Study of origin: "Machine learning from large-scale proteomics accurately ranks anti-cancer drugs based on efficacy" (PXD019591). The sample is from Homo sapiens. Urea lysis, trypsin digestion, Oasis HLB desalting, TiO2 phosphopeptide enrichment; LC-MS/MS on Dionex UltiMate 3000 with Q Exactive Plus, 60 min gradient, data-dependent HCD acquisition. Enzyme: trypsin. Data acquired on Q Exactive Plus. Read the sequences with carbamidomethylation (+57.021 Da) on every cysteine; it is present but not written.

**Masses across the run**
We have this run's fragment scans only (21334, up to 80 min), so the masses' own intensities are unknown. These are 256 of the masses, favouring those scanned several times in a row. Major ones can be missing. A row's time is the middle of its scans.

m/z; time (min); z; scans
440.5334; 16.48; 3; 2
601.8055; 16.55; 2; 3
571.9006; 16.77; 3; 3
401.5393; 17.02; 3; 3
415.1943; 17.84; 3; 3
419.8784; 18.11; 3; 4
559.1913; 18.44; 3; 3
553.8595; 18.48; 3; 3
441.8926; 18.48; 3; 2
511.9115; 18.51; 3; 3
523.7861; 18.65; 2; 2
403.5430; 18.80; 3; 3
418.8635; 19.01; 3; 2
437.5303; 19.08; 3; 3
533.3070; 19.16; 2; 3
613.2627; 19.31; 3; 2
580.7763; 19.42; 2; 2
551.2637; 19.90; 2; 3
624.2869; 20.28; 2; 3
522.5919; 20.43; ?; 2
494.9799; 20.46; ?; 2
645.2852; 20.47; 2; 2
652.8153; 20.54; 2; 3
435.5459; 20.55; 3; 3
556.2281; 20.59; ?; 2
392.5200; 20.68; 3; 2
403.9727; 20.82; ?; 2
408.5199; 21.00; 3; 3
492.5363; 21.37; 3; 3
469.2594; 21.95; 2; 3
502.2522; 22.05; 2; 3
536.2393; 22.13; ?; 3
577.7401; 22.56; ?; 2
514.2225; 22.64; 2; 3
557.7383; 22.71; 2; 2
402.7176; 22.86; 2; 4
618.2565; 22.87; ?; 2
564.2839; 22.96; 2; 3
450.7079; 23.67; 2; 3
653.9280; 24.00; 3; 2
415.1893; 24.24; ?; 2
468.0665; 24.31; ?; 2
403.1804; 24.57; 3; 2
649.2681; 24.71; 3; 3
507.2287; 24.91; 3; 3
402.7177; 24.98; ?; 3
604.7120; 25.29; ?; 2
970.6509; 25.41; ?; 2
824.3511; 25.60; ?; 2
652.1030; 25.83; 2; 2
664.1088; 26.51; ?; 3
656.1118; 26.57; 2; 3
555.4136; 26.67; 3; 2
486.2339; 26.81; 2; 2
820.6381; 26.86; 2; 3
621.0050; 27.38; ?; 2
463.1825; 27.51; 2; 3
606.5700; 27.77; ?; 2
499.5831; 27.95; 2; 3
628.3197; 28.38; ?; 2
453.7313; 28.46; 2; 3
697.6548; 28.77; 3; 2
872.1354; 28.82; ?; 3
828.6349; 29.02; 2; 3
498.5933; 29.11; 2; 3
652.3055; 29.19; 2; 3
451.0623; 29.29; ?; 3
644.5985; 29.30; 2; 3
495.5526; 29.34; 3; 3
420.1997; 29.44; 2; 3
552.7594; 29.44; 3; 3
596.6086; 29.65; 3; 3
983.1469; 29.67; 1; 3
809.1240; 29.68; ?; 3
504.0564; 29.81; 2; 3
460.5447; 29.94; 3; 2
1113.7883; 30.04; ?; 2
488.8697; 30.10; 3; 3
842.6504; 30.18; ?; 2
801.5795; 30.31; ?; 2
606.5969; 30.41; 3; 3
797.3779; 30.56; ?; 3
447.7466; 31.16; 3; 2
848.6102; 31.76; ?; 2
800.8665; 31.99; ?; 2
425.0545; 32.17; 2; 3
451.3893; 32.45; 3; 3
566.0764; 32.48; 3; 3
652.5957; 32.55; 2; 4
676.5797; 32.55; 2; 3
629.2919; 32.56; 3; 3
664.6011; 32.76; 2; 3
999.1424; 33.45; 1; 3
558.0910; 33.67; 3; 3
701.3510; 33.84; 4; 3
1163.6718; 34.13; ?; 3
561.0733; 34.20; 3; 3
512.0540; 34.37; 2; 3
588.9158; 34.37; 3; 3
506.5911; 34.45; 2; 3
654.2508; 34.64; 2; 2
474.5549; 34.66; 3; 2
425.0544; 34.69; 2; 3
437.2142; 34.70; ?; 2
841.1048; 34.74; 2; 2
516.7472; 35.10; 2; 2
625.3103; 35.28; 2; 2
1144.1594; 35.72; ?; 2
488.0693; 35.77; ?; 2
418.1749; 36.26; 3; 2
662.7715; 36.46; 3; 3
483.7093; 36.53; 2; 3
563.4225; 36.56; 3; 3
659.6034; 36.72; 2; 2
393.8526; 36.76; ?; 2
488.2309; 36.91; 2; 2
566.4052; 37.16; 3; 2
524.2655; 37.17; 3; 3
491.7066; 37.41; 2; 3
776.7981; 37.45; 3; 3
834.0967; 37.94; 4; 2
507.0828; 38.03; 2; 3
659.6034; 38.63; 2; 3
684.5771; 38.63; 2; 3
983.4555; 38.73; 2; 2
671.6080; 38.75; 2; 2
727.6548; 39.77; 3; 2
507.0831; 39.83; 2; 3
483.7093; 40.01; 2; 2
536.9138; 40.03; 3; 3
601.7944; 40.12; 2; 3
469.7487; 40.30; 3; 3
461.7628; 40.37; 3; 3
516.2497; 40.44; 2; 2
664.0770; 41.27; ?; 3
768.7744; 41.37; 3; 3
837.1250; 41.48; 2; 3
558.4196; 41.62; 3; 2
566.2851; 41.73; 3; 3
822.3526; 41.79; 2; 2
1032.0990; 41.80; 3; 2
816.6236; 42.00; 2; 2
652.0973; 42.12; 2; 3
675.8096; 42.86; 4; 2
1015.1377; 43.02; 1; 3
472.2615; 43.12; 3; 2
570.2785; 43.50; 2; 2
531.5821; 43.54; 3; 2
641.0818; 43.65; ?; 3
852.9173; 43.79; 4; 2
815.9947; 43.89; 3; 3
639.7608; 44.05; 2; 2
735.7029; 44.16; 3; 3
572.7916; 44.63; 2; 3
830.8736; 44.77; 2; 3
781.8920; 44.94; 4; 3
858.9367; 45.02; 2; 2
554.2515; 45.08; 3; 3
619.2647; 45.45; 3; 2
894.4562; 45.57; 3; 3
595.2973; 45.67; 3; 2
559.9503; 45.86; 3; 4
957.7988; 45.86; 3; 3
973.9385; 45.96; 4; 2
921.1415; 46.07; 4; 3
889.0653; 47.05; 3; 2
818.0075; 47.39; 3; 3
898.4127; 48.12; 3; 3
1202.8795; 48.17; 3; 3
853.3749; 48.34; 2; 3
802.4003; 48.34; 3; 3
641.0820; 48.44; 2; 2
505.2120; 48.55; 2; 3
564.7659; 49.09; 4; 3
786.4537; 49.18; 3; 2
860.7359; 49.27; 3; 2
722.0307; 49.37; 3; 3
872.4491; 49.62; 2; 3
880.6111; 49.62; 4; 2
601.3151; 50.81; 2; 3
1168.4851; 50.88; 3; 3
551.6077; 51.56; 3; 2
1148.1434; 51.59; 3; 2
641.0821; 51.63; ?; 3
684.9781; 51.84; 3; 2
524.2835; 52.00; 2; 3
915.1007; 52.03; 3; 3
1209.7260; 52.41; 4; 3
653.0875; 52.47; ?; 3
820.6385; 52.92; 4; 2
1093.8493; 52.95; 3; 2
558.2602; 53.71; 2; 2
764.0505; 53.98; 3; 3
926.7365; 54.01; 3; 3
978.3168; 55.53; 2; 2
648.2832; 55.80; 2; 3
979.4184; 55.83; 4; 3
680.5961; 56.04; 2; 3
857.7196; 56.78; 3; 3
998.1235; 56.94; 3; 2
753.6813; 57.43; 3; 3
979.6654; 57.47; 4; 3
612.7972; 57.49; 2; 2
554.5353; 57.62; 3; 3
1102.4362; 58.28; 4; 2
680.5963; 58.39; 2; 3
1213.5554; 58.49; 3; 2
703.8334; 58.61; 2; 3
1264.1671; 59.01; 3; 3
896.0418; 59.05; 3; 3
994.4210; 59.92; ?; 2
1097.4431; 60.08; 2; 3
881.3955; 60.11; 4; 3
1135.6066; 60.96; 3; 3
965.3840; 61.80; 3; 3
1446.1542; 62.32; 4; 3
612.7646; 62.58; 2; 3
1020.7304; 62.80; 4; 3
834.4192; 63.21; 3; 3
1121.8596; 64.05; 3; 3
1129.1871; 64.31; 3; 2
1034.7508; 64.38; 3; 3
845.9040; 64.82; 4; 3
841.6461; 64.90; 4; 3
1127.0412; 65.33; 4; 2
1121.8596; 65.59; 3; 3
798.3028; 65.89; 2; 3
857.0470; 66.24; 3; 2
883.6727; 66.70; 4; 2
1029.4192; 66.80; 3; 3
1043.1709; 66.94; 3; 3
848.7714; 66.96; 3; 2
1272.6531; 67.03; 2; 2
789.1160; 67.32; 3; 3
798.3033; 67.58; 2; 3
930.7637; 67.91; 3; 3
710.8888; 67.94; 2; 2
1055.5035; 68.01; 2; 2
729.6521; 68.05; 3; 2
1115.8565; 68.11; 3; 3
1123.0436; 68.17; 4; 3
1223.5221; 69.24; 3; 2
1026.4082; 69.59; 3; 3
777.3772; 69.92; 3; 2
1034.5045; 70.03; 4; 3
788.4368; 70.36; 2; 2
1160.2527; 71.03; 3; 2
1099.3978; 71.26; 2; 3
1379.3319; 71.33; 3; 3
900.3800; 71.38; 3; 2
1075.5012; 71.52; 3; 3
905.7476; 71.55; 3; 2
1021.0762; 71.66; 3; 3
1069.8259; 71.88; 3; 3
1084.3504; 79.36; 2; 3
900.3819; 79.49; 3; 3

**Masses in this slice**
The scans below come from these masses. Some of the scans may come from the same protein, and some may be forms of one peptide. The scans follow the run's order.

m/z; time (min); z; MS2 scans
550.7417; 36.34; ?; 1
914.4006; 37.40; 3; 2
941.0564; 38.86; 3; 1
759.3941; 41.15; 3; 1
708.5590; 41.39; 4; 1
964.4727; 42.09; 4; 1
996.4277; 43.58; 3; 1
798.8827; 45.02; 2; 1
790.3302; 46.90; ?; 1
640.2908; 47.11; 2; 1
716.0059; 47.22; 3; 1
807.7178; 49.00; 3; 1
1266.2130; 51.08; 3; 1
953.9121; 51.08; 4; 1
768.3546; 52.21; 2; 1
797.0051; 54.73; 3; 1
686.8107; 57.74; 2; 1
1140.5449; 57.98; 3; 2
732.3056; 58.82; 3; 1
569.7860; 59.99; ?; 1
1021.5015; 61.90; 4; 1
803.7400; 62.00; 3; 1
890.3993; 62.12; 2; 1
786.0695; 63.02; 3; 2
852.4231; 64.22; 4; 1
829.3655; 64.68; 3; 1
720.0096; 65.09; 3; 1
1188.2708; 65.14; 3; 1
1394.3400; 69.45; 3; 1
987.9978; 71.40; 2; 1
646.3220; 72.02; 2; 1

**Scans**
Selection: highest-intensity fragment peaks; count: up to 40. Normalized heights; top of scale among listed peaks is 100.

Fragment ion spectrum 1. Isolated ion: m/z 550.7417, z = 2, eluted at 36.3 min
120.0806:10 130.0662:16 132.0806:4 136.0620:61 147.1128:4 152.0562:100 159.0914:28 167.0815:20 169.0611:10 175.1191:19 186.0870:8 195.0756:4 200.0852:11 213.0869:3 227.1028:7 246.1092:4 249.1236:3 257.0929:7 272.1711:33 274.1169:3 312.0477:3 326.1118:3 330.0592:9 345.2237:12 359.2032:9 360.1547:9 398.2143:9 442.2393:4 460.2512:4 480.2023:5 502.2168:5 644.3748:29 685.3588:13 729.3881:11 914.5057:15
Peptide: WSS[+79.9663]TVTSPR
How sure: 80%
Close rivals: WSST[+79.9663]VTSPR, 20%
The peaks do not settle the modification site.
Source protein: Serine/threonine-protein kinase VRK3 (VRK3, Q8IV63)
Fragment annotation for the leading candidate: 175.1191: y_1, 272.1711: y_2, 359.2032: y_3, 460.2512: y_4, 274.1169: b_2, 442.2393: y_4-H2O, 729.3881: y_7-H3PO4, 159.0914: imm W

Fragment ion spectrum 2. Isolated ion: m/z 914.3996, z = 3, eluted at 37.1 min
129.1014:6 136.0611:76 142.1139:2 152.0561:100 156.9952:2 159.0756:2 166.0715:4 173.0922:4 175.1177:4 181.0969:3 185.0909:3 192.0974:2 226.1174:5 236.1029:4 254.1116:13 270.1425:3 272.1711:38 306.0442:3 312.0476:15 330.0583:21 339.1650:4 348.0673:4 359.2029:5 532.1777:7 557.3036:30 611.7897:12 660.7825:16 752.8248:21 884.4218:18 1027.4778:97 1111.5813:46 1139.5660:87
Peptide: ATASPRPSSGNIPSS[+79.9663]PTASGGGS[+79.9663]PTSPR
How sure: 60%
Close rivals: ATASPRPSSGNIPSS[+79.9663]PTAS[+79.9663]GGGSPTSPR, 10%; ATASPRPSSGNIPSSPT[+79.9663]ASGGGS[+79.9663]PTSPR, 5%; ATASPRPSSGNIPS[+79.9663]SPTASGGGS[+79.9663]PTSPR, 5%
The peaks do not settle the modification site.
Source protein: Bridging integrator 2 (BIN2, Q9UBW5)
Fragment annotation for the leading candidate: 175.1177: y_1, 272.1711: y_2, 359.2029: y_3, 557.3036: y_5, 173.0922: b_2, 1139.5660: b_12, 884.4218: y_10-H3PO4, 660.7825: y_14-H3PO4++, 752.8248: y_16-H3PO4++, 226.1174: b_3-H2O, 1111.5813: a_12, 270.1425: int(PTA)

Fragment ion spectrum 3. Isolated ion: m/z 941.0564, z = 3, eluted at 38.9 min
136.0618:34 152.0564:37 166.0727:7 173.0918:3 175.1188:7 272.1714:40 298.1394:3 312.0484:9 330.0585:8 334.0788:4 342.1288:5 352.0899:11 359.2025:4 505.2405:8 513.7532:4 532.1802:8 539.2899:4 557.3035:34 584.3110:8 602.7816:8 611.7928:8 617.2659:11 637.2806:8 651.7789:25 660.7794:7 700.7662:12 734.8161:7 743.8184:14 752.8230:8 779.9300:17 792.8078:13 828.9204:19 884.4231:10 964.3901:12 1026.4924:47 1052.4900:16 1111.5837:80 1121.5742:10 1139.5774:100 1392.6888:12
Peptide: ATASPRPSSGNIPSS[+79.9663]PT[+79.9663]ASGGGS[+79.9663]PTSPR
How sure: 55%
Close rivals: ATASPRPSSGNIPS[+79.9663]SPT[+79.9663]ASGGGS[+79.9663]PTSPR, 10%; ATASPRPSSGNIPSS[+79.9663]PT[+79.9663]AS[+79.9663]GGGSPTSPR, 10%; ATASPRPSSGNIPSS[+79.9663]PT[+79.9663]ASGGGSPTS[+79.9663]PR, 5%
The peaks do not settle the modification site.
Source protein: Bridging integrator 2 (BIN2, Q9UBW5), if the peptide is right
Fragment annotation for the leading candidate: 175.1188: y_1, 272.1714: y_2, 359.2025: y_3, 557.3035: y_5, 173.0918: b_2, 584.3110: b_6, 1026.4924: b_11, 513.7532: b_11++, 1139.5774: b_12, 539.2899: y_5-H2O, 884.4231: y_10-H3PO4, 964.3901: y_10-H2O, 617.2659: y_13-H3PO4++, 700.7662: y_14-H3PO4++, 792.8078: y_16-H3PO4++, 505.2405: b_11-NH3++, 1121.5742: b_12-H2O, 1392.6888: b_15-H3PO4, 1111.5837: a_12, 334.0788: int(PSS[+79.9663]-H2O), 352.0899: int(PSS[+79.9663])

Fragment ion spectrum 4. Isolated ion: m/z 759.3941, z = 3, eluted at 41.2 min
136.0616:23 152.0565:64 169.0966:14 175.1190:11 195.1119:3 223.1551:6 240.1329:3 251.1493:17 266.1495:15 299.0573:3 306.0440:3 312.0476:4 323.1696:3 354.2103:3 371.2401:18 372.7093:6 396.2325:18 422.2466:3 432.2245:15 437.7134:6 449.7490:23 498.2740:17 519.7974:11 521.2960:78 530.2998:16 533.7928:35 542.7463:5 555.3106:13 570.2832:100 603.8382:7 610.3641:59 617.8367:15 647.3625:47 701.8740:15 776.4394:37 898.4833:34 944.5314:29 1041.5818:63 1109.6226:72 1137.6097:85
Peptide: RPAAPPGPPGPAAPPAPS[+79.9663]PAAPVR
How sure: 99%
Source protein: Zinc finger protein ZFPM1 (ZFPM1, Q8IX07)
Fragment annotation: 175.1190: y_1, 371.2401: y_3, 610.3641: y_6, 437.7134: y_8++, 570.2832: y_11++, 396.2325: b_4, 647.3625: b_7, 372.7093: b_8++, 898.4833: b_10, 449.7490: b_10++, 498.2740: b_11++, 533.7928: b_12++, 1137.6097: b_13, 617.8367: b_14++, 701.8740: b_16++, 354.2103: y_3-NH3, 776.4394: y_8-H3PO4, 944.5314: y_10-H3PO4, 1041.5818: y_11-H3PO4, 521.2960: y_11-H3PO4++, 1109.6226: a_13, 169.0966: int(PA), 195.1119: int(PP), 240.1329: int(PAA), 266.1495: int(APP), 323.1696: int(APPG)

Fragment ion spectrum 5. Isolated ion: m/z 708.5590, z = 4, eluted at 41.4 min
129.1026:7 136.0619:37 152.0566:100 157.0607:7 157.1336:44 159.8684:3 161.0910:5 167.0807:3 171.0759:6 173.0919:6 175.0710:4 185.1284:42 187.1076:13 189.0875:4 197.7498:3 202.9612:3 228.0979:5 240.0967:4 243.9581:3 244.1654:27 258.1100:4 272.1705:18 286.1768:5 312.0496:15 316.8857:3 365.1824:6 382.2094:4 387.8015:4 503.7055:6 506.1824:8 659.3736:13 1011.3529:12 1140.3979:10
Peptide: LATSSASSQSHTFISSVESECHSS[+79.9663]PK
How sure: 45%
Close rivals: LATSSASSQSHTFISSVESECHS[+79.9663]SPK, 10%; LATSSASSQSHTFISSVES[+79.9663]ECHSSPK, 5%
The peaks do not settle the modification site.
Source protein: Serine/threonine-protein kinase greatwall (MASTL, Q96GX5), if the peptide is right
Fragment annotation for the leading candidate: 244.1654: y_2, 1011.3529: y_8, 506.1824: y_8++, 1140.3979: y_9, 185.1284: b_2, 286.1768: b_3, 129.1026: y_1-H2O, 157.1336: a_2

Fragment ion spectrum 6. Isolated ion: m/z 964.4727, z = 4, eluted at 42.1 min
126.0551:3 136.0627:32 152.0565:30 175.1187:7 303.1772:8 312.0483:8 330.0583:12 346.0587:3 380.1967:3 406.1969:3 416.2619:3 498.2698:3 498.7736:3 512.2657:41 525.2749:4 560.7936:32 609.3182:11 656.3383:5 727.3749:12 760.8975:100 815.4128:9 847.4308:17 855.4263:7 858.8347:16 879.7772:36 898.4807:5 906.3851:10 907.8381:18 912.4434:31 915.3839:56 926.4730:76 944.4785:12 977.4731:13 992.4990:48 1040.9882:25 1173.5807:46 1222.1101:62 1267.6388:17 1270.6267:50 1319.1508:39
Peptide: LYELHAAGAPPPPPPGHAPAPES[+79.9663]PRPGSGSGSGPGLAPAR
How sure: 90%
Source protein: Zinc finger protein ZFPM1 (ZFPM1, Q8IX07)
Fragment annotation: 175.1187: y_1, 1267.6388: y_15, 760.8975: y_17++, 912.4434: y_29+++, 406.1969: b_3, 656.3383: b_5, 727.3749: b_6, 855.4263: b_8, 926.4730: b_9, 512.2657: b_10++, 560.7936: b_11++, 609.3182: b_12++, 992.4990: y_22-H3PO4++, 1173.5807: y_26-H3PO4++, 1222.1101: y_27-H3PO4++, 1270.6267: y_28-H3PO4++, 898.4807: a_9

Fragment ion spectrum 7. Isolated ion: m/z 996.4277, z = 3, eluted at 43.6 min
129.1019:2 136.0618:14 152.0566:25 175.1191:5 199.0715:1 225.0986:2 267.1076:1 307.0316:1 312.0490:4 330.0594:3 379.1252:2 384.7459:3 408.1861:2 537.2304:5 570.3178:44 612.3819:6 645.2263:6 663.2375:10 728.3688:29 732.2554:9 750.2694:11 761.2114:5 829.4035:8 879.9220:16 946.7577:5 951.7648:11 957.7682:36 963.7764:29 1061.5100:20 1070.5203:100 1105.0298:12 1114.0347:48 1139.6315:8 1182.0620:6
Peptide: [-17.0265]-QSS[+79.9663]EEHSPNGLTSDNSDGQGERPLNLR
How sure: 80%
Close rivals: [-17.0265]-QS[+79.9663]SEEHSPNGLTSDNSDGQGERPLNLR, 5%
The peaks do not settle the modification site.
Source protein: NGFI-A-binding protein 1 (NAB1, Q13506)
Fragment annotation for the leading candidate: 175.1191: y_1, 612.3819: y_5, 384.7459: y_6++, 1139.6315: y_10, 570.3178: y_10++, 728.3688: y_13++, 829.4035: y_15++, 879.9220: y_16++, 1070.5203: y_20++, 1114.0347: y_21++, 199.0715: b_2, 761.2114: b_6, 1061.5100: y_20-H2O++, 1105.0298: y_21-H2O++, 663.2375: b_6-H3PO4, 750.2694: b_7-H3PO4, 963.7764: p-H3PO4+++, 225.0986: int(HS), 267.1076: int(EH)

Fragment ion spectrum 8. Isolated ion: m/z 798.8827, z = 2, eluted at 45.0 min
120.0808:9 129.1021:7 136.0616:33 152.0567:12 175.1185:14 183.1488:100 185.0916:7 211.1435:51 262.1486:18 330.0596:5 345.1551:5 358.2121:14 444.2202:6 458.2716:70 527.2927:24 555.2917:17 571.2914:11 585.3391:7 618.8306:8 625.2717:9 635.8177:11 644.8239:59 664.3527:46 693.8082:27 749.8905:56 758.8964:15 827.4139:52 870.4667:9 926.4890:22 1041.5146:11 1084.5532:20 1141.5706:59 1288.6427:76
Peptide: PIFGGTVYHS[+79.9663]PVSR
How sure: 99%
Source protein: Protein regulator of cytokinesis 1 (PRC1, O43663)
Fragment annotation: 175.1185: y_1, 262.1486: y_2, 458.2716: y_4, 625.2717: y_5, 693.8082: y_12++, 211.1435: b_2, 358.2121: b_3, 527.2927: y_5-H3PO4, 664.3527: y_6-H3PO4, 827.4139: y_7-H3PO4, 926.4890: y_8-H3PO4, 1084.5532: y_10-H3PO4, 1141.5706: y_11-H3PO4, 571.2914: y_11-H3PO4++, 1288.6427: y_12-H3PO4, 644.8239: y_12-H3PO4++, 555.2917: b_6-H2O, 1041.5146: b_10-H3PO4, 183.1488: a_2, 749.8905: p-H3PO4++, 120.0808: imm F

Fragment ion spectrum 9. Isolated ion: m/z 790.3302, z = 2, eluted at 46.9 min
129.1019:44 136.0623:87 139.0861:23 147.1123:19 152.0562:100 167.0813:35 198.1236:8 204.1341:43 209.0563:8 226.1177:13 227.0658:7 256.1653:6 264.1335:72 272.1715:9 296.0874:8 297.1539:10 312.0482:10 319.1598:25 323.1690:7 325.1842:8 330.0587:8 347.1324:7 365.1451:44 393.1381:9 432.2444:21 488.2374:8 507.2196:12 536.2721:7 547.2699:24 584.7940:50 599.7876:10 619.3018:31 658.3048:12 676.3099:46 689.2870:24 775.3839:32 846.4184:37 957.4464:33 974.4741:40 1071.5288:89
Peptide: EDS[+79.9663]PPQAVEDLDGK
How sure: 99%
Source protein: Erythroid transcription factor (GATA1, P15976)
Fragment annotation: 147.1123: y_1, 204.1341: y_2, 319.1598: y_3, 432.2444: y_4, 547.2699: y_5, 676.3099: y_6, 775.3839: y_7, 846.4184: y_8, 974.4741: y_9, 1071.5288: y_10, 536.2721: y_10++, 584.7940: y_11++, 129.1019: y_1-H2O, 658.3048: y_6-H2O, 957.4464: y_9-NH3, 619.3018: y_12-H3PO4++, 227.0658: b_2-H2O, 198.1236: int(PQ-CO), 226.1177: int(PQ), 297.1539: int(PQA), 323.1690: int(PPQ)

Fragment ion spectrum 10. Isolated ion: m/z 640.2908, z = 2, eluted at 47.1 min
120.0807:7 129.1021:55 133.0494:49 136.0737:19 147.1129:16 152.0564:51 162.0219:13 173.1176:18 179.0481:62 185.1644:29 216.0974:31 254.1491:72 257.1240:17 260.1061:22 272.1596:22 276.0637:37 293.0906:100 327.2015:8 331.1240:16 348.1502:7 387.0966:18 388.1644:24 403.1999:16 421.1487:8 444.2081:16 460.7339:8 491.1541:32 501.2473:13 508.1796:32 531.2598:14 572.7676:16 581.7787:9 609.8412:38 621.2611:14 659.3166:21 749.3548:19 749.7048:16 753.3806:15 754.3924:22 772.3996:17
Peptide: ATVMQQLSQNC
How sure: 99%
Source protein: Replication factor C subunit 4 (RFC4, P35249)
Fragment annotation: 179.0481: y_1, 293.0906: y_2, 421.1487: y_3, 508.1796: y_4, 621.2611: y_5, 272.1596: b_3, 403.1999: b_4, 531.2598: b_5, 659.3166: b_6, 772.3996: b_7, 276.0637: y_2-NH3, 491.1541: y_4-NH3, 254.1491: b_3-H2O, 754.3924: b_7-H2O, 216.0974: int(SQ), 257.1240: int(QQ), 260.1061: int(MQ), 388.1644: int(MQQ), 501.2473: int(MQQL)

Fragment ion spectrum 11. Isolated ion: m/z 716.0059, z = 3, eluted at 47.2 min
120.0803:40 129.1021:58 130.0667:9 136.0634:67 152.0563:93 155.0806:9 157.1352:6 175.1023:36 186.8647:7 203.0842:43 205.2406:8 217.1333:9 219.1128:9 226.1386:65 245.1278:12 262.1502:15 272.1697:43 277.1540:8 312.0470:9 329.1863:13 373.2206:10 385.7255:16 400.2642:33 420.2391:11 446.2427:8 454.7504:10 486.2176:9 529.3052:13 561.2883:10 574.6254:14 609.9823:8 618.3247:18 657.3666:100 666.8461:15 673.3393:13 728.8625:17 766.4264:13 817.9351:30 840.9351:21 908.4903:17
Peptide: MAFPKPFESSSS[+79.9663]IGAEKPR
How sure: 35%
Close rivals: MAFPKPFES[+79.9663]SSSIGAEKPR, 20%; MAFPKPFESSS[+79.9663]SIGAEKPR, 15%; MAFPKPFESS[+79.9663]SSIGAEKPR, 15%
The peaks do not settle the modification site.
Source protein: Pericentriolar material 1 protein (PCM1, Q15154)
Fragment annotation for the leading candidate: 272.1697: y_2, 400.2642: y_3, 529.3052: y_4, 657.3666: y_6, 329.1863: y_6++, 385.7255: y_7++, 203.0842: b_2, 420.2391: y_8-H3PO4++, 373.2206: int(FPK), 120.0803: imm F

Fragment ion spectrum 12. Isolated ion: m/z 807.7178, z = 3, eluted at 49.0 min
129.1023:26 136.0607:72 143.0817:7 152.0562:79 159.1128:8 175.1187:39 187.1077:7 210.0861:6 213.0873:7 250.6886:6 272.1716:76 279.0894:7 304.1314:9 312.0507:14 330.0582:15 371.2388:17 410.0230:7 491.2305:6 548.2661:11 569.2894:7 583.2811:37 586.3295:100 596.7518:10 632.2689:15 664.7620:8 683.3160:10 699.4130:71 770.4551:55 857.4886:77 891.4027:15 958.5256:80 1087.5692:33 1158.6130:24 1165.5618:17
Peptide: VDRQPS[+79.9663]GDSGLAAETSAISQVPR
How sure: 55%
Close rivals: VDRQPSGDS[+79.9663]GLAAETSAISQVPR, 45%
The peaks do not settle the modification site.
Source protein: Isoform 2 of B-cell CLL/lymphoma 7 protein family member A (BCL7A, Q4VC05-2)
Fragment annotation for the leading candidate: 175.1187: y_1, 272.1716: y_2, 371.2388: y_3, 586.3295: y_5, 699.4130: y_6, 770.4551: y_7, 857.4886: y_8, 958.5256: y_9, 1087.5692: y_10, 1158.6130: y_11, 596.7518: b_11++, 632.2689: b_12++, 1165.5618: b_12-H3PO4, 583.2811: b_12-H3PO4++, 683.3160: b_14-H3PO4++, 187.1077: a_2, 143.0817: int(AA)

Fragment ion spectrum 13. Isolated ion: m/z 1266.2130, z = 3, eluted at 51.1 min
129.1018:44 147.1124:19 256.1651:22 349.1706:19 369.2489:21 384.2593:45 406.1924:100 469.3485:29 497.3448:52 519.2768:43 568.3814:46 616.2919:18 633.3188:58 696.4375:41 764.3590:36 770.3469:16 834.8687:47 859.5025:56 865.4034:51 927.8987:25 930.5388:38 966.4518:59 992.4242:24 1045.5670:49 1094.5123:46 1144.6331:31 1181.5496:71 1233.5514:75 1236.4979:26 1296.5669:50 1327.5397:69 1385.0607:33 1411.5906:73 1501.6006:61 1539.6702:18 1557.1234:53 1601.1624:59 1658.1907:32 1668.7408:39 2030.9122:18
Peptide: KAALLAQYADVT[+79.9663]DEEDEADEKDDSGATTMNIGSDK
How sure: 99%
Source protein: Coiled-coil domain-containing protein 43 (CCDC43, Q96MW1)
Fragment annotation: 147.1124: y_1, 349.1706: y_3, 406.1924: y_4, 519.2768: y_5, 633.3188: y_6, 764.3590: y_7, 865.4034: y_8, 966.4518: y_9, 1094.5123: y_11, 1181.5496: y_12, 1296.5669: y_13, 1411.5906: y_14, 770.3469: y_15++, 1668.7408: y_16, 834.8687: y_16++, 927.8987: y_18++, 992.4242: y_19++, 1236.4979: y_23++, 384.2593: b_4, 497.3448: b_5, 568.3814: b_6, 696.4375: b_7, 859.5025: b_8, 930.5388: b_9, 1045.5670: b_10, 1144.6331: b_11, 129.1018: y_1-H2O, 616.2919: y_6-NH3, 1327.5397: y_25-H3PO4++, 1385.0607: y_26-H3PO4++, 1658.1907: y_31-H3PO4++, 2030.9122: b_19-H3PO4, 469.3485: a_5, 1233.5514: p-H3PO4+++, 256.1651: int(AAL), 369.2489: int(AALL)

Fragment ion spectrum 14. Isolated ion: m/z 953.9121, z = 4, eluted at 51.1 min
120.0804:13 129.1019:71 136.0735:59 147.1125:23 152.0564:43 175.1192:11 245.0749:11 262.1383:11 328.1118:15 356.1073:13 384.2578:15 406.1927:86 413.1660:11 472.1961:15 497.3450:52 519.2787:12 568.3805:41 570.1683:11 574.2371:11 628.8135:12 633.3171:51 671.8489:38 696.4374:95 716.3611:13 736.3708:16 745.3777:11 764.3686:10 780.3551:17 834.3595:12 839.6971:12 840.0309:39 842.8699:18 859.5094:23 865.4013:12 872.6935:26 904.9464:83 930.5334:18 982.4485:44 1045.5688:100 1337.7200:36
Compared with scan 13, this peptide measures about 16.00 Da heavier. Shared peaks include that scan's b_7, b_8, b_9, b_10, y_1, y_4, y_5 and y_6. Shifted by that mass, divided by the ion's charge: scan 13's y_7 to 780.3551, y_9 to 982.4485, y_16++ to 842.8699.
Peptide: KAALLAQYADVT[+79.9663]DEEDEADEKDDSGATTM[+15.9949]NIGSDK
How sure: 95%
Close rivals: KAALLAQYADVTDEEDEADEKDDS[+79.9663]GATTM[+15.9949]NIGSDK, 5%
The peaks do not settle the modification site.
Source protein: Coiled-coil domain-containing protein 43 (CCDC43, Q96MW1)
Fragment annotation for the leading candidate: 147.1125: y_1, 262.1383: y_2, 406.1927: y_4, 519.2787: y_5, 633.3171: y_6, 780.3551: y_7, 982.4485: y_9, 842.8699: y_16++, 384.2578: b_4, 497.3450: b_5, 568.3805: b_6, 696.4374: b_7, 859.5094: b_8, 930.5334: b_9, 1045.5688: b_10, 834.3595: b_22+++, 872.6935: b_23+++, 129.1019: y_1-H2O, 716.3611: y_7-CH4SO, 671.8489: b_13-H3PO4++, 736.3708: b_14-H3PO4++, 245.0749: int(DE), 136.0735: imm Y

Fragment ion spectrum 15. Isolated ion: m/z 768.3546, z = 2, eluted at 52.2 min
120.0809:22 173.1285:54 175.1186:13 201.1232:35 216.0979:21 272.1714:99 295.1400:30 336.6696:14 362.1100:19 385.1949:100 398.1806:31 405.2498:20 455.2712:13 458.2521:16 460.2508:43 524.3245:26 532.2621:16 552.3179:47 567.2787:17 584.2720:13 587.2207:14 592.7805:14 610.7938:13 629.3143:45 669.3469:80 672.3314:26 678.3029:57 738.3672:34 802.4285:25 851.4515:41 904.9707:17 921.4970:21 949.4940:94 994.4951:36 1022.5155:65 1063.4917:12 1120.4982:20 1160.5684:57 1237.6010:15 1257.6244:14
Peptide: SLSQGNLS[+79.9663]PNWPR
How sure: 99%
Source protein: Rho GTPase-activating protein 6 (ARHGAP6, O43182)
Fragment annotation: 175.1186: y_1, 272.1714: y_2, 458.2521: y_3, 669.3469: y_5, 1120.4982: y_9, 201.1232: b_2, 738.3672: y_6-H3PO4, 851.4515: y_7-H3PO4, 1022.5155: y_9-H3PO4, 1237.6010: y_11-H3PO4, 173.1285: a_2, 398.1806: int(PNW)

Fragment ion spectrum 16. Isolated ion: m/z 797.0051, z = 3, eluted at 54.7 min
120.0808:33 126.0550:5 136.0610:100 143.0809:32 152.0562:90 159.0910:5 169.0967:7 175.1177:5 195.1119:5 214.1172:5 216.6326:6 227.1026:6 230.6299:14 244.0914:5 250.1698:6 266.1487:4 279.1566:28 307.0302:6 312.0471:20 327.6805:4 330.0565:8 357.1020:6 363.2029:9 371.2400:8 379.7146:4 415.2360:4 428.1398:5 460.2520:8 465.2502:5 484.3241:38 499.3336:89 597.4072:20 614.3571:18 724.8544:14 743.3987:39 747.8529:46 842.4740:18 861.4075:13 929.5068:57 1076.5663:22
Peptide: AAAGDS[+79.9663]DSWDADAFSVEDPVRK
How sure: 85%
Source protein: Eukaryotic translation initiation factor 3 subunit J (EIF3J, O75822)
Fragment annotation: 499.3336: y_4, 250.1698: y_4++, 614.3571: y_5, 743.3987: y_6, 842.4740: y_7, 929.5068: y_8, 465.2502: y_8++, 1076.5663: y_9, 724.8544: y_13++, 861.4075: y_15++, 143.0809: b_2, 214.1172: b_3, 363.2029: y_6-H2O++, 244.0914: int(AGD), 120.0808: imm F, 159.0910: imm W

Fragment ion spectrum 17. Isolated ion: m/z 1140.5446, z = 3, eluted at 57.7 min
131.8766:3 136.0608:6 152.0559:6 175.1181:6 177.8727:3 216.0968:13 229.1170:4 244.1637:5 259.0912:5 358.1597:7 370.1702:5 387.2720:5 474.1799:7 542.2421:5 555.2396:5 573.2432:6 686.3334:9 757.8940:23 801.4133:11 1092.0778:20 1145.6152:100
Peptide: SQEEVLPSSTTPS[+79.9663]PGGALSPSGQPSSSATEVVLR
How sure: 35%
Close rivals: SQEEVLPSSTT[+79.9663]PSPGGALSPSGQPSSSATEVVLR, 20%; SQEEVLPSSTTPSPGGALS[+79.9663]PSGQPSSSATEVVLR, 15%; SQEEVLPS[+79.9663]STTPSPGGALSPSGQPSSSATEVVLR, 10%
The peaks do not settle the modification site.
Source protein: Bridging integrator 2 (BIN2, Q9UBW5), if the peptide is right
Fragment annotation for the leading candidate: 175.1181: y_1, 387.2720: y_3, 1145.6152: y_11, 757.8940: y_15++, 801.4133: y_16++, 216.0968: b_2, 474.1799: b_4, 573.2432: b_5, 686.3334: b_6, 555.2396: b_5-H2O, 229.1170: int(EV), 259.0912: int(EE), 358.1597: int(EEV), 370.1702: int(PSGQ)

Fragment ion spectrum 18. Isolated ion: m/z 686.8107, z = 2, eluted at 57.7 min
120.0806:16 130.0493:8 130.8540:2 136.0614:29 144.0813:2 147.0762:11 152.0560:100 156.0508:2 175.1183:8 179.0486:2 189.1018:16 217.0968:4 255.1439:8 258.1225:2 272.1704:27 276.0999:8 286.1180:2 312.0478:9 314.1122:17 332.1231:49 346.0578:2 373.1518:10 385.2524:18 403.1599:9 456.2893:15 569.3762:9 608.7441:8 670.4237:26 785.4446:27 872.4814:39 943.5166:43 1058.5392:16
Peptide: S[+79.9663]FDASDTLALPR
How sure: 99%
Source protein: Migration and invasion-inhibitory protein (MIIP, Q5JXC2)
Fragment annotation: 175.1183: y_1, 272.1704: y_2, 385.2524: y_3, 456.2893: y_4, 569.3762: y_5, 670.4237: y_6, 785.4446: y_7, 872.4814: y_8, 943.5166: y_9, 1058.5392: y_10, 255.1439: y_2-NH3, 217.0968: b_2-H3PO4, 332.1231: b_3-H3PO4, 403.1599: b_4-H3PO4, 120.0806: imm F

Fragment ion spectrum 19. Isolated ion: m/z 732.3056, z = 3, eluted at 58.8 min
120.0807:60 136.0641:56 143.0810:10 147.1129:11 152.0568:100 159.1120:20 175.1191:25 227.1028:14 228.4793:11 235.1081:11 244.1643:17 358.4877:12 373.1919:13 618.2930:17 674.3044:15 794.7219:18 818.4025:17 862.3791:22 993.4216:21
Peptide: SVASNQSEMEFS[+79.9663]SLQDMPK
How sure: 35%
Close rivals: S[+79.9663]VASNQSEMEFSSLQDMPK, 25%; SVAS[+79.9663]NQSEMEFSSLQDMPK, 15%; SVASNQS[+79.9663]EMEFSSLQDMPK, 10%
The peaks do not settle the modification site.
Source protein: Cell cycle and apoptosis regulator protein 2 (CCAR2, Q8N163)
Fragment annotation for the leading candidate: 147.1129: y_1, 244.1643: y_2, 618.2930: y_5, 818.4025: y_7, 674.3044: b_7, 159.1120: a_2, 120.0807: imm F

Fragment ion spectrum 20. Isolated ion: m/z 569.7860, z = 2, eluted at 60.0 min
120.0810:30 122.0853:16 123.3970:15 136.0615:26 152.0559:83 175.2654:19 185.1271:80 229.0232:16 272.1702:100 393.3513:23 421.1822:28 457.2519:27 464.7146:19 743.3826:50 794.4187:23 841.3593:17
Peptide: LALPGFST[+79.9663]PR
How sure: 80%
Close rivals: LALPGFS[+79.9663]TPR, 10%
The peaks do not settle the modification site.
Source protein: Arf-GAP with SH3 domain, ANK repeat and PH domain-containing protein 1 (ASAP1, Q9ULH1)
Fragment annotation for the leading candidate: 272.1702: y_2, 841.3593: y_7, 421.1822: y_7++, 185.1271: b_2, 743.3826: y_7-H3PO4, 120.0810: imm F

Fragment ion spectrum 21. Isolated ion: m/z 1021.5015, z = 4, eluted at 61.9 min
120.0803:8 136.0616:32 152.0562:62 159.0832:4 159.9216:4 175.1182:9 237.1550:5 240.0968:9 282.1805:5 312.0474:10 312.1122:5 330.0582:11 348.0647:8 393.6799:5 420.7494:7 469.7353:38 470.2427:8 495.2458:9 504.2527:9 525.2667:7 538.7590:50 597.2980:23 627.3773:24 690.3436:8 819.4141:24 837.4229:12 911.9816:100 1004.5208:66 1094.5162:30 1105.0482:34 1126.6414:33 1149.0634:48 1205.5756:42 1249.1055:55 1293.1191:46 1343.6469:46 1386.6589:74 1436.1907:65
Peptide: RLS[+79.9663]ITSVTSSVVSTSSNSSDNAPSRPGSDGSILEPLLER
How sure: 45%
Close rivals: RLSIT[+79.9663]SVTSSVVSTSSNSSDNAPSRPGSDGSILEPLLER, 30%; RLSITS[+79.9663]VTSSVVSTSSNSSDNAPSRPGSDGSILEPLLER, 15%
The peaks do not settle the modification site.
Source protein: Dedicator of cytokinesis protein 5 (DOCK5, Q9H7D0)
Fragment annotation for the leading candidate: 175.1182: y_1, 627.3773: y_5, 1126.6414: y_10, 911.9816: y_17++, 1004.5208: y_19++, 1149.0634: y_22++, 1293.1191: y_25++, 1343.6469: y_26++, 837.4229: b_7, 469.7353: b_8++, 819.4141: b_7-H2O, 420.7494: b_8-H3PO4++, 504.2527: b_9-H2O++, 1094.5162: b_10-H2O, 597.2980: b_11-H2O++, 690.3436: b_13-H2O++

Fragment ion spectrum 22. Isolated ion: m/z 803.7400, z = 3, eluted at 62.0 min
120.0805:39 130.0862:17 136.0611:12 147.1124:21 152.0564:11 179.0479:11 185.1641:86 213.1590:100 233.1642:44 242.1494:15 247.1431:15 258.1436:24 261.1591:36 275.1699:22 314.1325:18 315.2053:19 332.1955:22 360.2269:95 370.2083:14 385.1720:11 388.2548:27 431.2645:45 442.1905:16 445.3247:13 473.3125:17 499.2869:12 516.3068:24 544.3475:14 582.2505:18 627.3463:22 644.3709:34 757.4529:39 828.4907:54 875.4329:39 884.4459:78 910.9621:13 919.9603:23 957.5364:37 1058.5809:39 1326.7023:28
Peptide: IVFIAPTDQGT[+79.9663]QTEALQQLQK
How sure: 80%
Close rivals: IVFIAPT[+79.9663]DQGTQTEALQQLQK, 20%
The peaks do not settle the modification site.
Source protein: 55 kDa erythrocyte membrane protein (MPP1, Q00013)
Fragment annotation for the leading candidate: 147.1124: y_1, 275.1699: y_2, 388.2548: y_3, 516.3068: y_4, 644.3709: y_5, 757.4529: y_6, 828.4907: y_7, 957.5364: y_8, 1058.5809: y_9, 213.1590: b_2, 360.2269: b_3, 473.3125: b_4, 544.3475: b_5, 130.0862: y_1-NH3, 258.1436: y_2-NH3, 499.2869: y_4-NH3, 627.3463: y_5-NH3, 1326.7023: y_12-H3PO4, 884.4459: y_16-H3PO4++, 919.9603: y_17-H3PO4++, 185.1641: a_2, 233.1642: int(FI-CO), 242.1494: int(LQ), 247.1431: int(VF), 261.1591: int(FI), 314.1325: int(PTD), 332.1955: int(FIA), 370.2083: int(LQQ), 385.1720: int(APTD), 431.2645: int(VFIA), 442.1905: int(PTDQ), 120.0805: imm F

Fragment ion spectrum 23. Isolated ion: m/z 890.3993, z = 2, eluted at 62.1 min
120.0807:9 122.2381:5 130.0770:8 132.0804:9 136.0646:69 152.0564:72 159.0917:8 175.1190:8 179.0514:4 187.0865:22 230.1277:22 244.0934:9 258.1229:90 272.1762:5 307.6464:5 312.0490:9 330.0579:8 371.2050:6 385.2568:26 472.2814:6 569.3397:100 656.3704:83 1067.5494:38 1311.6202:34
Peptide: AWLDEDS[+79.9663]NLSPSPLR
How sure: 95%
Source protein: INO80 complex subunit B (INO80B, Q9C086)
Fragment annotation: 175.1190: y_1, 385.2568: y_3, 472.2814: y_4, 569.3397: y_5, 656.3704: y_6, 258.1229: b_2, 371.2050: b_3, 1067.5494: y_10-H3PO4, 1311.6202: y_12-H3PO4, 230.1277: a_2, 159.0917: imm W

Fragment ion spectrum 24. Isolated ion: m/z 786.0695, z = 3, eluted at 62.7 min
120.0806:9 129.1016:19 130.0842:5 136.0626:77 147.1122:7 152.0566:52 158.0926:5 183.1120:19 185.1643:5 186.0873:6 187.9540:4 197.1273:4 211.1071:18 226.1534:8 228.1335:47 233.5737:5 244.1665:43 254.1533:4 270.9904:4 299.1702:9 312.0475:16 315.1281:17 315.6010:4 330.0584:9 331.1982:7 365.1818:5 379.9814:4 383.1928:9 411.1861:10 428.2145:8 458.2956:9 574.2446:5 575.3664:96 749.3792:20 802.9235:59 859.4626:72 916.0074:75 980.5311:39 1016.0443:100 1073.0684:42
Peptide: INAELLFRPTALST[+79.9663]PSFSSPK
How sure: 45%
Close rivals: INAELLFRPTALS[+79.9663]TPSFSSPK, 40%; INAELLFRPT[+79.9663]ALSTPSFSSPK, 10%
The peaks do not settle the modification site.
Source protein: MORC family CW-type zinc finger protein 3 (MORC3, Q14149)
Fragment annotation for the leading candidate: 147.1122: y_1, 244.1665: y_2, 331.1982: y_3, 749.3792: y_7, 228.1335: b_2, 299.1702: b_3, 428.2145: b_4, 129.1016: y_1-H2O, 130.0842: y_1-NH3, 226.1534: y_2-H2O, 802.9235: y_15-H3PO4++, 859.4626: y_16-H3PO4++, 916.0074: y_17-H3PO4++, 980.5311: y_18-H3PO4++, 1016.0443: y_19-H3PO4++, 1073.0684: y_20-H3PO4++, 211.1071: b_2-NH3, 411.1861: b_4-NH3, 158.0926: int(NA-CO), 186.0873: int(NA), 315.1281: int(NAE), 120.0806: imm F

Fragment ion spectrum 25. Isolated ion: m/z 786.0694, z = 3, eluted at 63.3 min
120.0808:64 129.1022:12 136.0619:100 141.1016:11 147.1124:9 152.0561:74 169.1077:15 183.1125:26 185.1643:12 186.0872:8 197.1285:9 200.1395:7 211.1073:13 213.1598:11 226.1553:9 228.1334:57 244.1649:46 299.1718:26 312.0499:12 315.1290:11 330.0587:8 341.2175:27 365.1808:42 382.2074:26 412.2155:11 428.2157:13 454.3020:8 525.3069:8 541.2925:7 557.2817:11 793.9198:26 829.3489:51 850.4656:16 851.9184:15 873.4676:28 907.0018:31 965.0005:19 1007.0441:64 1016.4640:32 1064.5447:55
Peptide: INAELLFRPTALSTPSFSS[+79.9663]PK
How sure: 60%
Close rivals: INAELLFRPTALSTPSFS[+79.9663]SPK, 15%; INAELLFRPTALSTPS[+79.9663]FSSPK, 10%
The peaks do not settle the modification site.
Source protein: MORC family CW-type zinc finger protein 3 (MORC3, Q14149)
Fragment annotation for the leading candidate: 147.1124: y_1, 244.1649: y_2, 829.3489: y_7, 851.9184: y_15++, 965.0005: y_17++, 228.1334: b_2, 299.1718: b_3, 428.2157: b_4, 541.2925: b_5, 129.1022: y_1-H2O, 226.1553: y_2-H2O, 211.1073: b_2-NH3, 200.1395: a_2, 315.1290: int(NAE), 120.0808: imm F

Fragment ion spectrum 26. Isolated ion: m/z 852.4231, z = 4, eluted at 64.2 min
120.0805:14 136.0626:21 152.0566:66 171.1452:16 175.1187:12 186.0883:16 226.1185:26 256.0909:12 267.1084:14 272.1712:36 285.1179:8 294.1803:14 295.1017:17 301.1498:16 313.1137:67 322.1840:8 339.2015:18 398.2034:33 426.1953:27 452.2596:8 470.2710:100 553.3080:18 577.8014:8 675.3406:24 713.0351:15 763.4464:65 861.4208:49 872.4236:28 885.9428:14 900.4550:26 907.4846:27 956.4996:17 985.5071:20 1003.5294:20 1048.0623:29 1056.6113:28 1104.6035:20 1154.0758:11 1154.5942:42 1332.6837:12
Peptide: QGSGLFSNVLISGHGPGAHPQLPLT[+79.9663]PLT[+79.9663]PTPR
How sure: 85%
Source protein: Transcriptional-regulating factor 1 (TRERF1, Q96PN7)
Fragment annotation: 175.1187: y_1, 272.1712: y_2, 470.2710: y_4, 861.4208: y_7, 186.0883: b_2, 452.2596: y_4-H2O, 553.3080: y_5-H3PO4, 763.4464: y_7-H3PO4, 1154.5942: y_10-H3PO4, 577.8014: y_10-H3PO4++, 956.4996: y_18-H3PO4++, 256.0909: b_3-NH3, 313.1137: b_4-NH3, 426.1953: b_5-NH3, 872.4236: b_9-H2O, 985.5071: b_10-H2O, 226.1185: int(PQ), 301.1498: int(SNV), 339.2015: int(PQL), 120.0805: imm F

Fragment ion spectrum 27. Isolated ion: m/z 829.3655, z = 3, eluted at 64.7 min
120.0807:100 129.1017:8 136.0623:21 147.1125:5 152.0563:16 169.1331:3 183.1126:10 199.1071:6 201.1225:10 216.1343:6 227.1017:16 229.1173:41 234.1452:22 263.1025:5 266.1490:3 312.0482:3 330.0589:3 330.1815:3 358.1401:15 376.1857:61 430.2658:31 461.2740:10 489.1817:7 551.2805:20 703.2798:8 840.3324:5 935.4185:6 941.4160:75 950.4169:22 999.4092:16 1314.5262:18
Peptide: LDFLPEMMVDHCSLNSS[+79.9663]PVSK
How sure: 60%
Close rivals: LDFLPEMMVDHCSLNS[+79.9663]SPVSK, 15%; LDFLPEMMVDHCS[+79.9663]LNSSPVSK, 10%
The peaks do not settle the modification site.
Source protein: Isoform 4 of CUGBP Elav-like family member 1 (CELF1, Q92879-4)
Fragment annotation for the leading candidate: 147.1125: y_1, 234.1452: y_2, 430.2658: y_4, 999.4092: y_17++, 229.1173: b_2, 376.1857: b_3, 129.1017: y_1-H2O, 216.1343: y_2-H2O, 950.4169: y_17-H3PO4++, 201.1225: a_2, 199.1071: int(PE-CO), 227.1017: int(PE), 263.1025: int(DF), 358.1401: int(PEM), 489.1817: int(PEMM), 703.2798: int(PEMMVD), 120.0807: imm F

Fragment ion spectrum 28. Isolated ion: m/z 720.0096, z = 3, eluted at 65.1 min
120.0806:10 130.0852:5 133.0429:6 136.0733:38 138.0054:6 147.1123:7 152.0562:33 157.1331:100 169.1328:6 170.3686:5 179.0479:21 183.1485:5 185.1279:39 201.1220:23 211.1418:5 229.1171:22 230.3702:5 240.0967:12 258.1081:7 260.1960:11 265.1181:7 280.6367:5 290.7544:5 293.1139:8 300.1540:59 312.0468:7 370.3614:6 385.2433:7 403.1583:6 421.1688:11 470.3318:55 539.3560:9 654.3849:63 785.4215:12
Peptide: AIDIYEQVGTNAMDS[+79.9663]PLLK
How sure: 90%
Source protein: Alpha-soluble NSF attachment protein (NAPA, P54920)
Fragment annotation: 147.1123: y_1, 260.1960: y_2, 470.3318: y_4, 185.1279: b_2, 300.1540: b_3, 130.0852: y_1-NH3, 539.3560: y_5-H3PO4, 654.3849: y_6-H3PO4, 785.4215: y_7-H3PO4, 157.1331: a_2, 183.1485: int(PL-CO), 201.1220: int(ID-CO), 211.1418: int(PL), 229.1171: int(ID), 240.0967: int(EQ-H2O), 258.1081: int(EQ), 265.1181: int(YE-CO), 293.1139: int(YE), 403.1583: int(YEQ-H2O), 421.1688: int(YEQ), 136.0733: imm Y

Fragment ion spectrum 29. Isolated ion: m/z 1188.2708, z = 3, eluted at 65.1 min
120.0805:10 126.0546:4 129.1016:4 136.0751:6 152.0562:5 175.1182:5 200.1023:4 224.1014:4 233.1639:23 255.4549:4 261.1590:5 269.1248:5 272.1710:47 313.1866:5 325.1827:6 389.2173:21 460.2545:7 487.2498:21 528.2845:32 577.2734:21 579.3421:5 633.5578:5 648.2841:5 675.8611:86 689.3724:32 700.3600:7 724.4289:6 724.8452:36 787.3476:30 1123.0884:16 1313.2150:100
Peptide: FIQASYEPLGISLRPLEAEPPTPPTAPPPGS[+79.9663]PR
How sure: 90%
Source protein: B-cell CLL/lymphoma 6 member B protein (BCL6B, Q8N143)
Fragment annotation: 175.1182: y_1, 272.1710: y_2, 787.3476: y_7, 577.2734: y_11++, 724.8452: y_14++, 261.1590: b_2, 389.2173: b_3, 460.2545: b_4, 689.3724: y_7-H3PO4, 528.2845: y_11-H3PO4++, 675.8611: y_14-H3PO4++, 233.1639: a_2, 200.1023: int(QA), 313.1866: int(IQA), 120.0805: imm F, 136.0751: imm Y

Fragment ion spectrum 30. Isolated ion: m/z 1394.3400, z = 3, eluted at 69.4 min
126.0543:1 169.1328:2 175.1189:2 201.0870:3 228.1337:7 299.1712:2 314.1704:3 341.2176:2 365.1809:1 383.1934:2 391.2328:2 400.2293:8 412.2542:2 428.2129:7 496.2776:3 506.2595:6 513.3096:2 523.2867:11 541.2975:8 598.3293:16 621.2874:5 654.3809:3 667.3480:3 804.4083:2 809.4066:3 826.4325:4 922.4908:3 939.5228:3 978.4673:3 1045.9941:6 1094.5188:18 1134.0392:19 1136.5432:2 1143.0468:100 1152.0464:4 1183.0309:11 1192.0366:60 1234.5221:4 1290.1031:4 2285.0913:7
Peptide: EALNIIGDISTSTVSTPVPPPVDDTWLQSASSHS[+79.9663]PTPQR
How sure: 85%
Source protein: Dynamin-2 (DNM2, P50570)
Fragment annotation: 175.1189: y_1, 400.2293: y_3, 598.3293: y_5, 1234.5221: y_11, 1192.0366: y_21++, 1290.1031: y_23++, 201.0870: b_2, 314.1704: b_3, 428.2129: b_4, 541.2975: b_5, 654.3809: b_6, 826.4325: b_8, 939.5228: b_9, 667.3480: y_6-H3PO4, 804.4083: y_7-H3PO4, 978.4673: y_9-H3PO4, 1136.5432: y_11-H3PO4, 1045.9941: y_19-H3PO4++, 1094.5188: y_20-H3PO4++, 2285.0913: y_21-H3PO4, 1143.0468: y_21-H3PO4++, 1183.0309: y_21-H2O++, 523.2867: b_5-H2O, 809.4066: b_8-NH3, 922.4908: b_9-NH3, 228.1337: int(LN), 299.1712: int(ALN), 341.2176: int(LNI), 391.2328: int(PVPP), 412.2542: int(ALNI), 506.2595: int(PPPVD), 621.2874: int(PPPVDD)

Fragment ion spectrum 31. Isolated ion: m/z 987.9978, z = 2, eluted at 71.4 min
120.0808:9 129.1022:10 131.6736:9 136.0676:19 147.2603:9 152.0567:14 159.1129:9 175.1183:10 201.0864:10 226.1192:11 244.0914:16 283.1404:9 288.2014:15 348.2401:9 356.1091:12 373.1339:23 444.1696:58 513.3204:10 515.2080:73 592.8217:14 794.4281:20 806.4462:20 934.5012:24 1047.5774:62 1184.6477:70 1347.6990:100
Peptide: [+43.0058]-EAEAAIYHLQLFEELR
How sure: 90%
Source protein: Pyruvate kinase PKM (PKM, P14618)
Fragment annotation: 175.1183: y_1, 288.2014: y_2, 934.5012: y_7, 1047.5774: y_8, 1184.6477: y_9, 592.8217: y_9++, 1347.6990: y_10, 244.0914: b_2, 373.1339: b_3, 444.1696: b_4, 515.2080: b_5, 201.0864: int(AE), 120.0808: imm F

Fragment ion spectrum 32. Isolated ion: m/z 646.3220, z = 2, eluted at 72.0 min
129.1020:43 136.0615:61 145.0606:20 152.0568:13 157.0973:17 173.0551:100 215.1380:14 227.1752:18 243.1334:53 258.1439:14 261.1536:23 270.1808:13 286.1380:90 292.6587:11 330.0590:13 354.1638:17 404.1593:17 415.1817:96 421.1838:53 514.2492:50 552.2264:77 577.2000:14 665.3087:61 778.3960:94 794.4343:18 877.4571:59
Peptide: [+43.0058]-ELEVLLMCNK
How sure: 90%
Source protein: Large ribosomal subunit protein eL32 (RPL32, P62910)
Fragment annotation: 261.1536: y_2, 421.1838: y_3, 552.2264: y_4, 665.3087: y_5, 778.3960: y_6, 877.4571: y_7, 173.0551: b_1, 286.1380: b_2, 415.1817: b_3, 514.2492: b_4, 129.1020: y_1-H2O, 404.1593: y_3-NH3, 145.0606: a_1, 258.1439: a_2, 215.1380: int(LE-CO), 227.1752: int(LL), 243.1334: int(LE)

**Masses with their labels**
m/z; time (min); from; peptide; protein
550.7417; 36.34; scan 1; WSS[+79.9663]TVTSPR (site uncertain); VRK3
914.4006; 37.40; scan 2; ATASPRPSSGNIPSS[+79.9663]PTASGGGS[+79.9663]PTSPR (site uncertain); BIN2
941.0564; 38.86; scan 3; ATASPRPSSGNIPSS[+79.9663]PT[+79.9663]ASGGGS[+79.9663]PTSPR (uncertain); BIN2, if the peptide is right
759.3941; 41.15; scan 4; RPAAPPGPPGPAAPPAPS[+79.9663]PAAPVR; ZFPM1
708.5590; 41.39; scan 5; LATSSASSQSHTFISSVESECHSS[+79.9663]PK (only a guess); MASTL, if the peptide is right
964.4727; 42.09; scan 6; LYELHAAGAPPPPPPGHAPAPES[+79.9663]PRPGSGSGSGPGLAPAR; ZFPM1
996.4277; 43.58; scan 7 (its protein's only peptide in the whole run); [-17.0265]-QSS[+79.9663]EEHSPNGLTSDNSDGQGERPLNLR (site uncertain); NAB1 (rests on one peptide)
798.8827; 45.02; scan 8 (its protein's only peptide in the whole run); PIFGGTVYHS[+79.9663]PVSR; PRC1 (rests on one peptide)
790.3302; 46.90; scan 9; EDS[+79.9663]PPQAVEDLDGK; GATA1
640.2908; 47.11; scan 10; ATVMQQLSQNC; RFC4
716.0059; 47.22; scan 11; MAFPKPFESSSS[+79.9663]IGAEKPR (site uncertain); PCM1
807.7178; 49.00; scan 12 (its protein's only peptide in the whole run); VDRQPS[+79.9663]GDSGLAAETSAISQVPR (site uncertain); BCL7A (rests on one peptide)
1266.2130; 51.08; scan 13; KAALLAQYADVT[+79.9663]DEEDEADEKDDSGATTMNIGSDK; CCDC43
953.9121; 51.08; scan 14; KAALLAQYADVT[+79.9663]DEEDEADEKDDSGATTM[+15.9949]NIGSDK (site uncertain); CCDC43
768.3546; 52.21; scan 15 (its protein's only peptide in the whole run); SLSQGNLS[+79.9663]PNWPR; ARHGAP6 (rests on one peptide)
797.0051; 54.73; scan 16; AAAGDS[+79.9663]DSWDADAFSVEDPVRK; EIF3J
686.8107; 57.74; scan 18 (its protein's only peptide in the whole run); S[+79.9663]FDASDTLALPR; MIIP (rests on one peptide)
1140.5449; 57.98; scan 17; SQEEVLPSSTTPS[+79.9663]PGGALSPSGQPSSSATEVVLR (only a guess); BIN2, if the peptide is right
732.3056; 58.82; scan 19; SVASNQSEMEFS[+79.9663]SLQDMPK (site uncertain); CCAR2
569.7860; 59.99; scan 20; LALPGFST[+79.9663]PR (site uncertain); ASAP1
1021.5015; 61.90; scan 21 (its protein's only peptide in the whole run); RLS[+79.9663]ITSVTSSVVSTSSNSSDNAPSRPGSDGSILEPLLER (site uncertain); DOCK5 (rests on one peptide)
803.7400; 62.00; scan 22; IVFIAPTDQGT[+79.9663]QTEALQQLQK (site uncertain); MPP1
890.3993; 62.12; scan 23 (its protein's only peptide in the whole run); AWLDEDS[+79.9663]NLSPSPLR; INO80B (rests on one peptide)
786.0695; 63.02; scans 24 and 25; INAELLFRPTALSTPSFSS[+79.9663]PK (site uncertain); MORC3
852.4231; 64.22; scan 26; QGSGLFSNVLISGHGPGAHPQLPLT[+79.9663]PLT[+79.9663]PTPR; TRERF1
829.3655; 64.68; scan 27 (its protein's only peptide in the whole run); LDFLPEMMVDHCSLNSS[+79.9663]PVSK (site uncertain); CELF1 (rests on one peptide)
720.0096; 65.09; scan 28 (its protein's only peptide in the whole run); AIDIYEQVGTNAMDS[+79.9663]PLLK; NAPA (rests on one peptide)
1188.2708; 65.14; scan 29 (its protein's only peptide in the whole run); FIQASYEPLGISLRPLEAEPPTPPTAPPPGS[+79.9663]PR; BCL6B (rests on one peptide)
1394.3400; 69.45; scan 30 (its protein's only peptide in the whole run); EALNIIGDISTSTVSTPVPPPVDDTWLQSASSHS[+79.9663]PTPQR; DNM2 (rests on one peptide)
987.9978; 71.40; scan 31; [+43.0058]-EAEAAIYHLQLFEELR; PKM
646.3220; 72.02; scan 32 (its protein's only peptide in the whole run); [+43.0058]-ELEVLLMCNK; RPL32 (rests on one peptide)

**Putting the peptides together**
- Scans 4 and 6: 2 peptides of Zinc finger protein ZFPM1 (ZFPM1, Q8IX07). These scans cover residues 716-739 and 746-785 of its 1006 residues.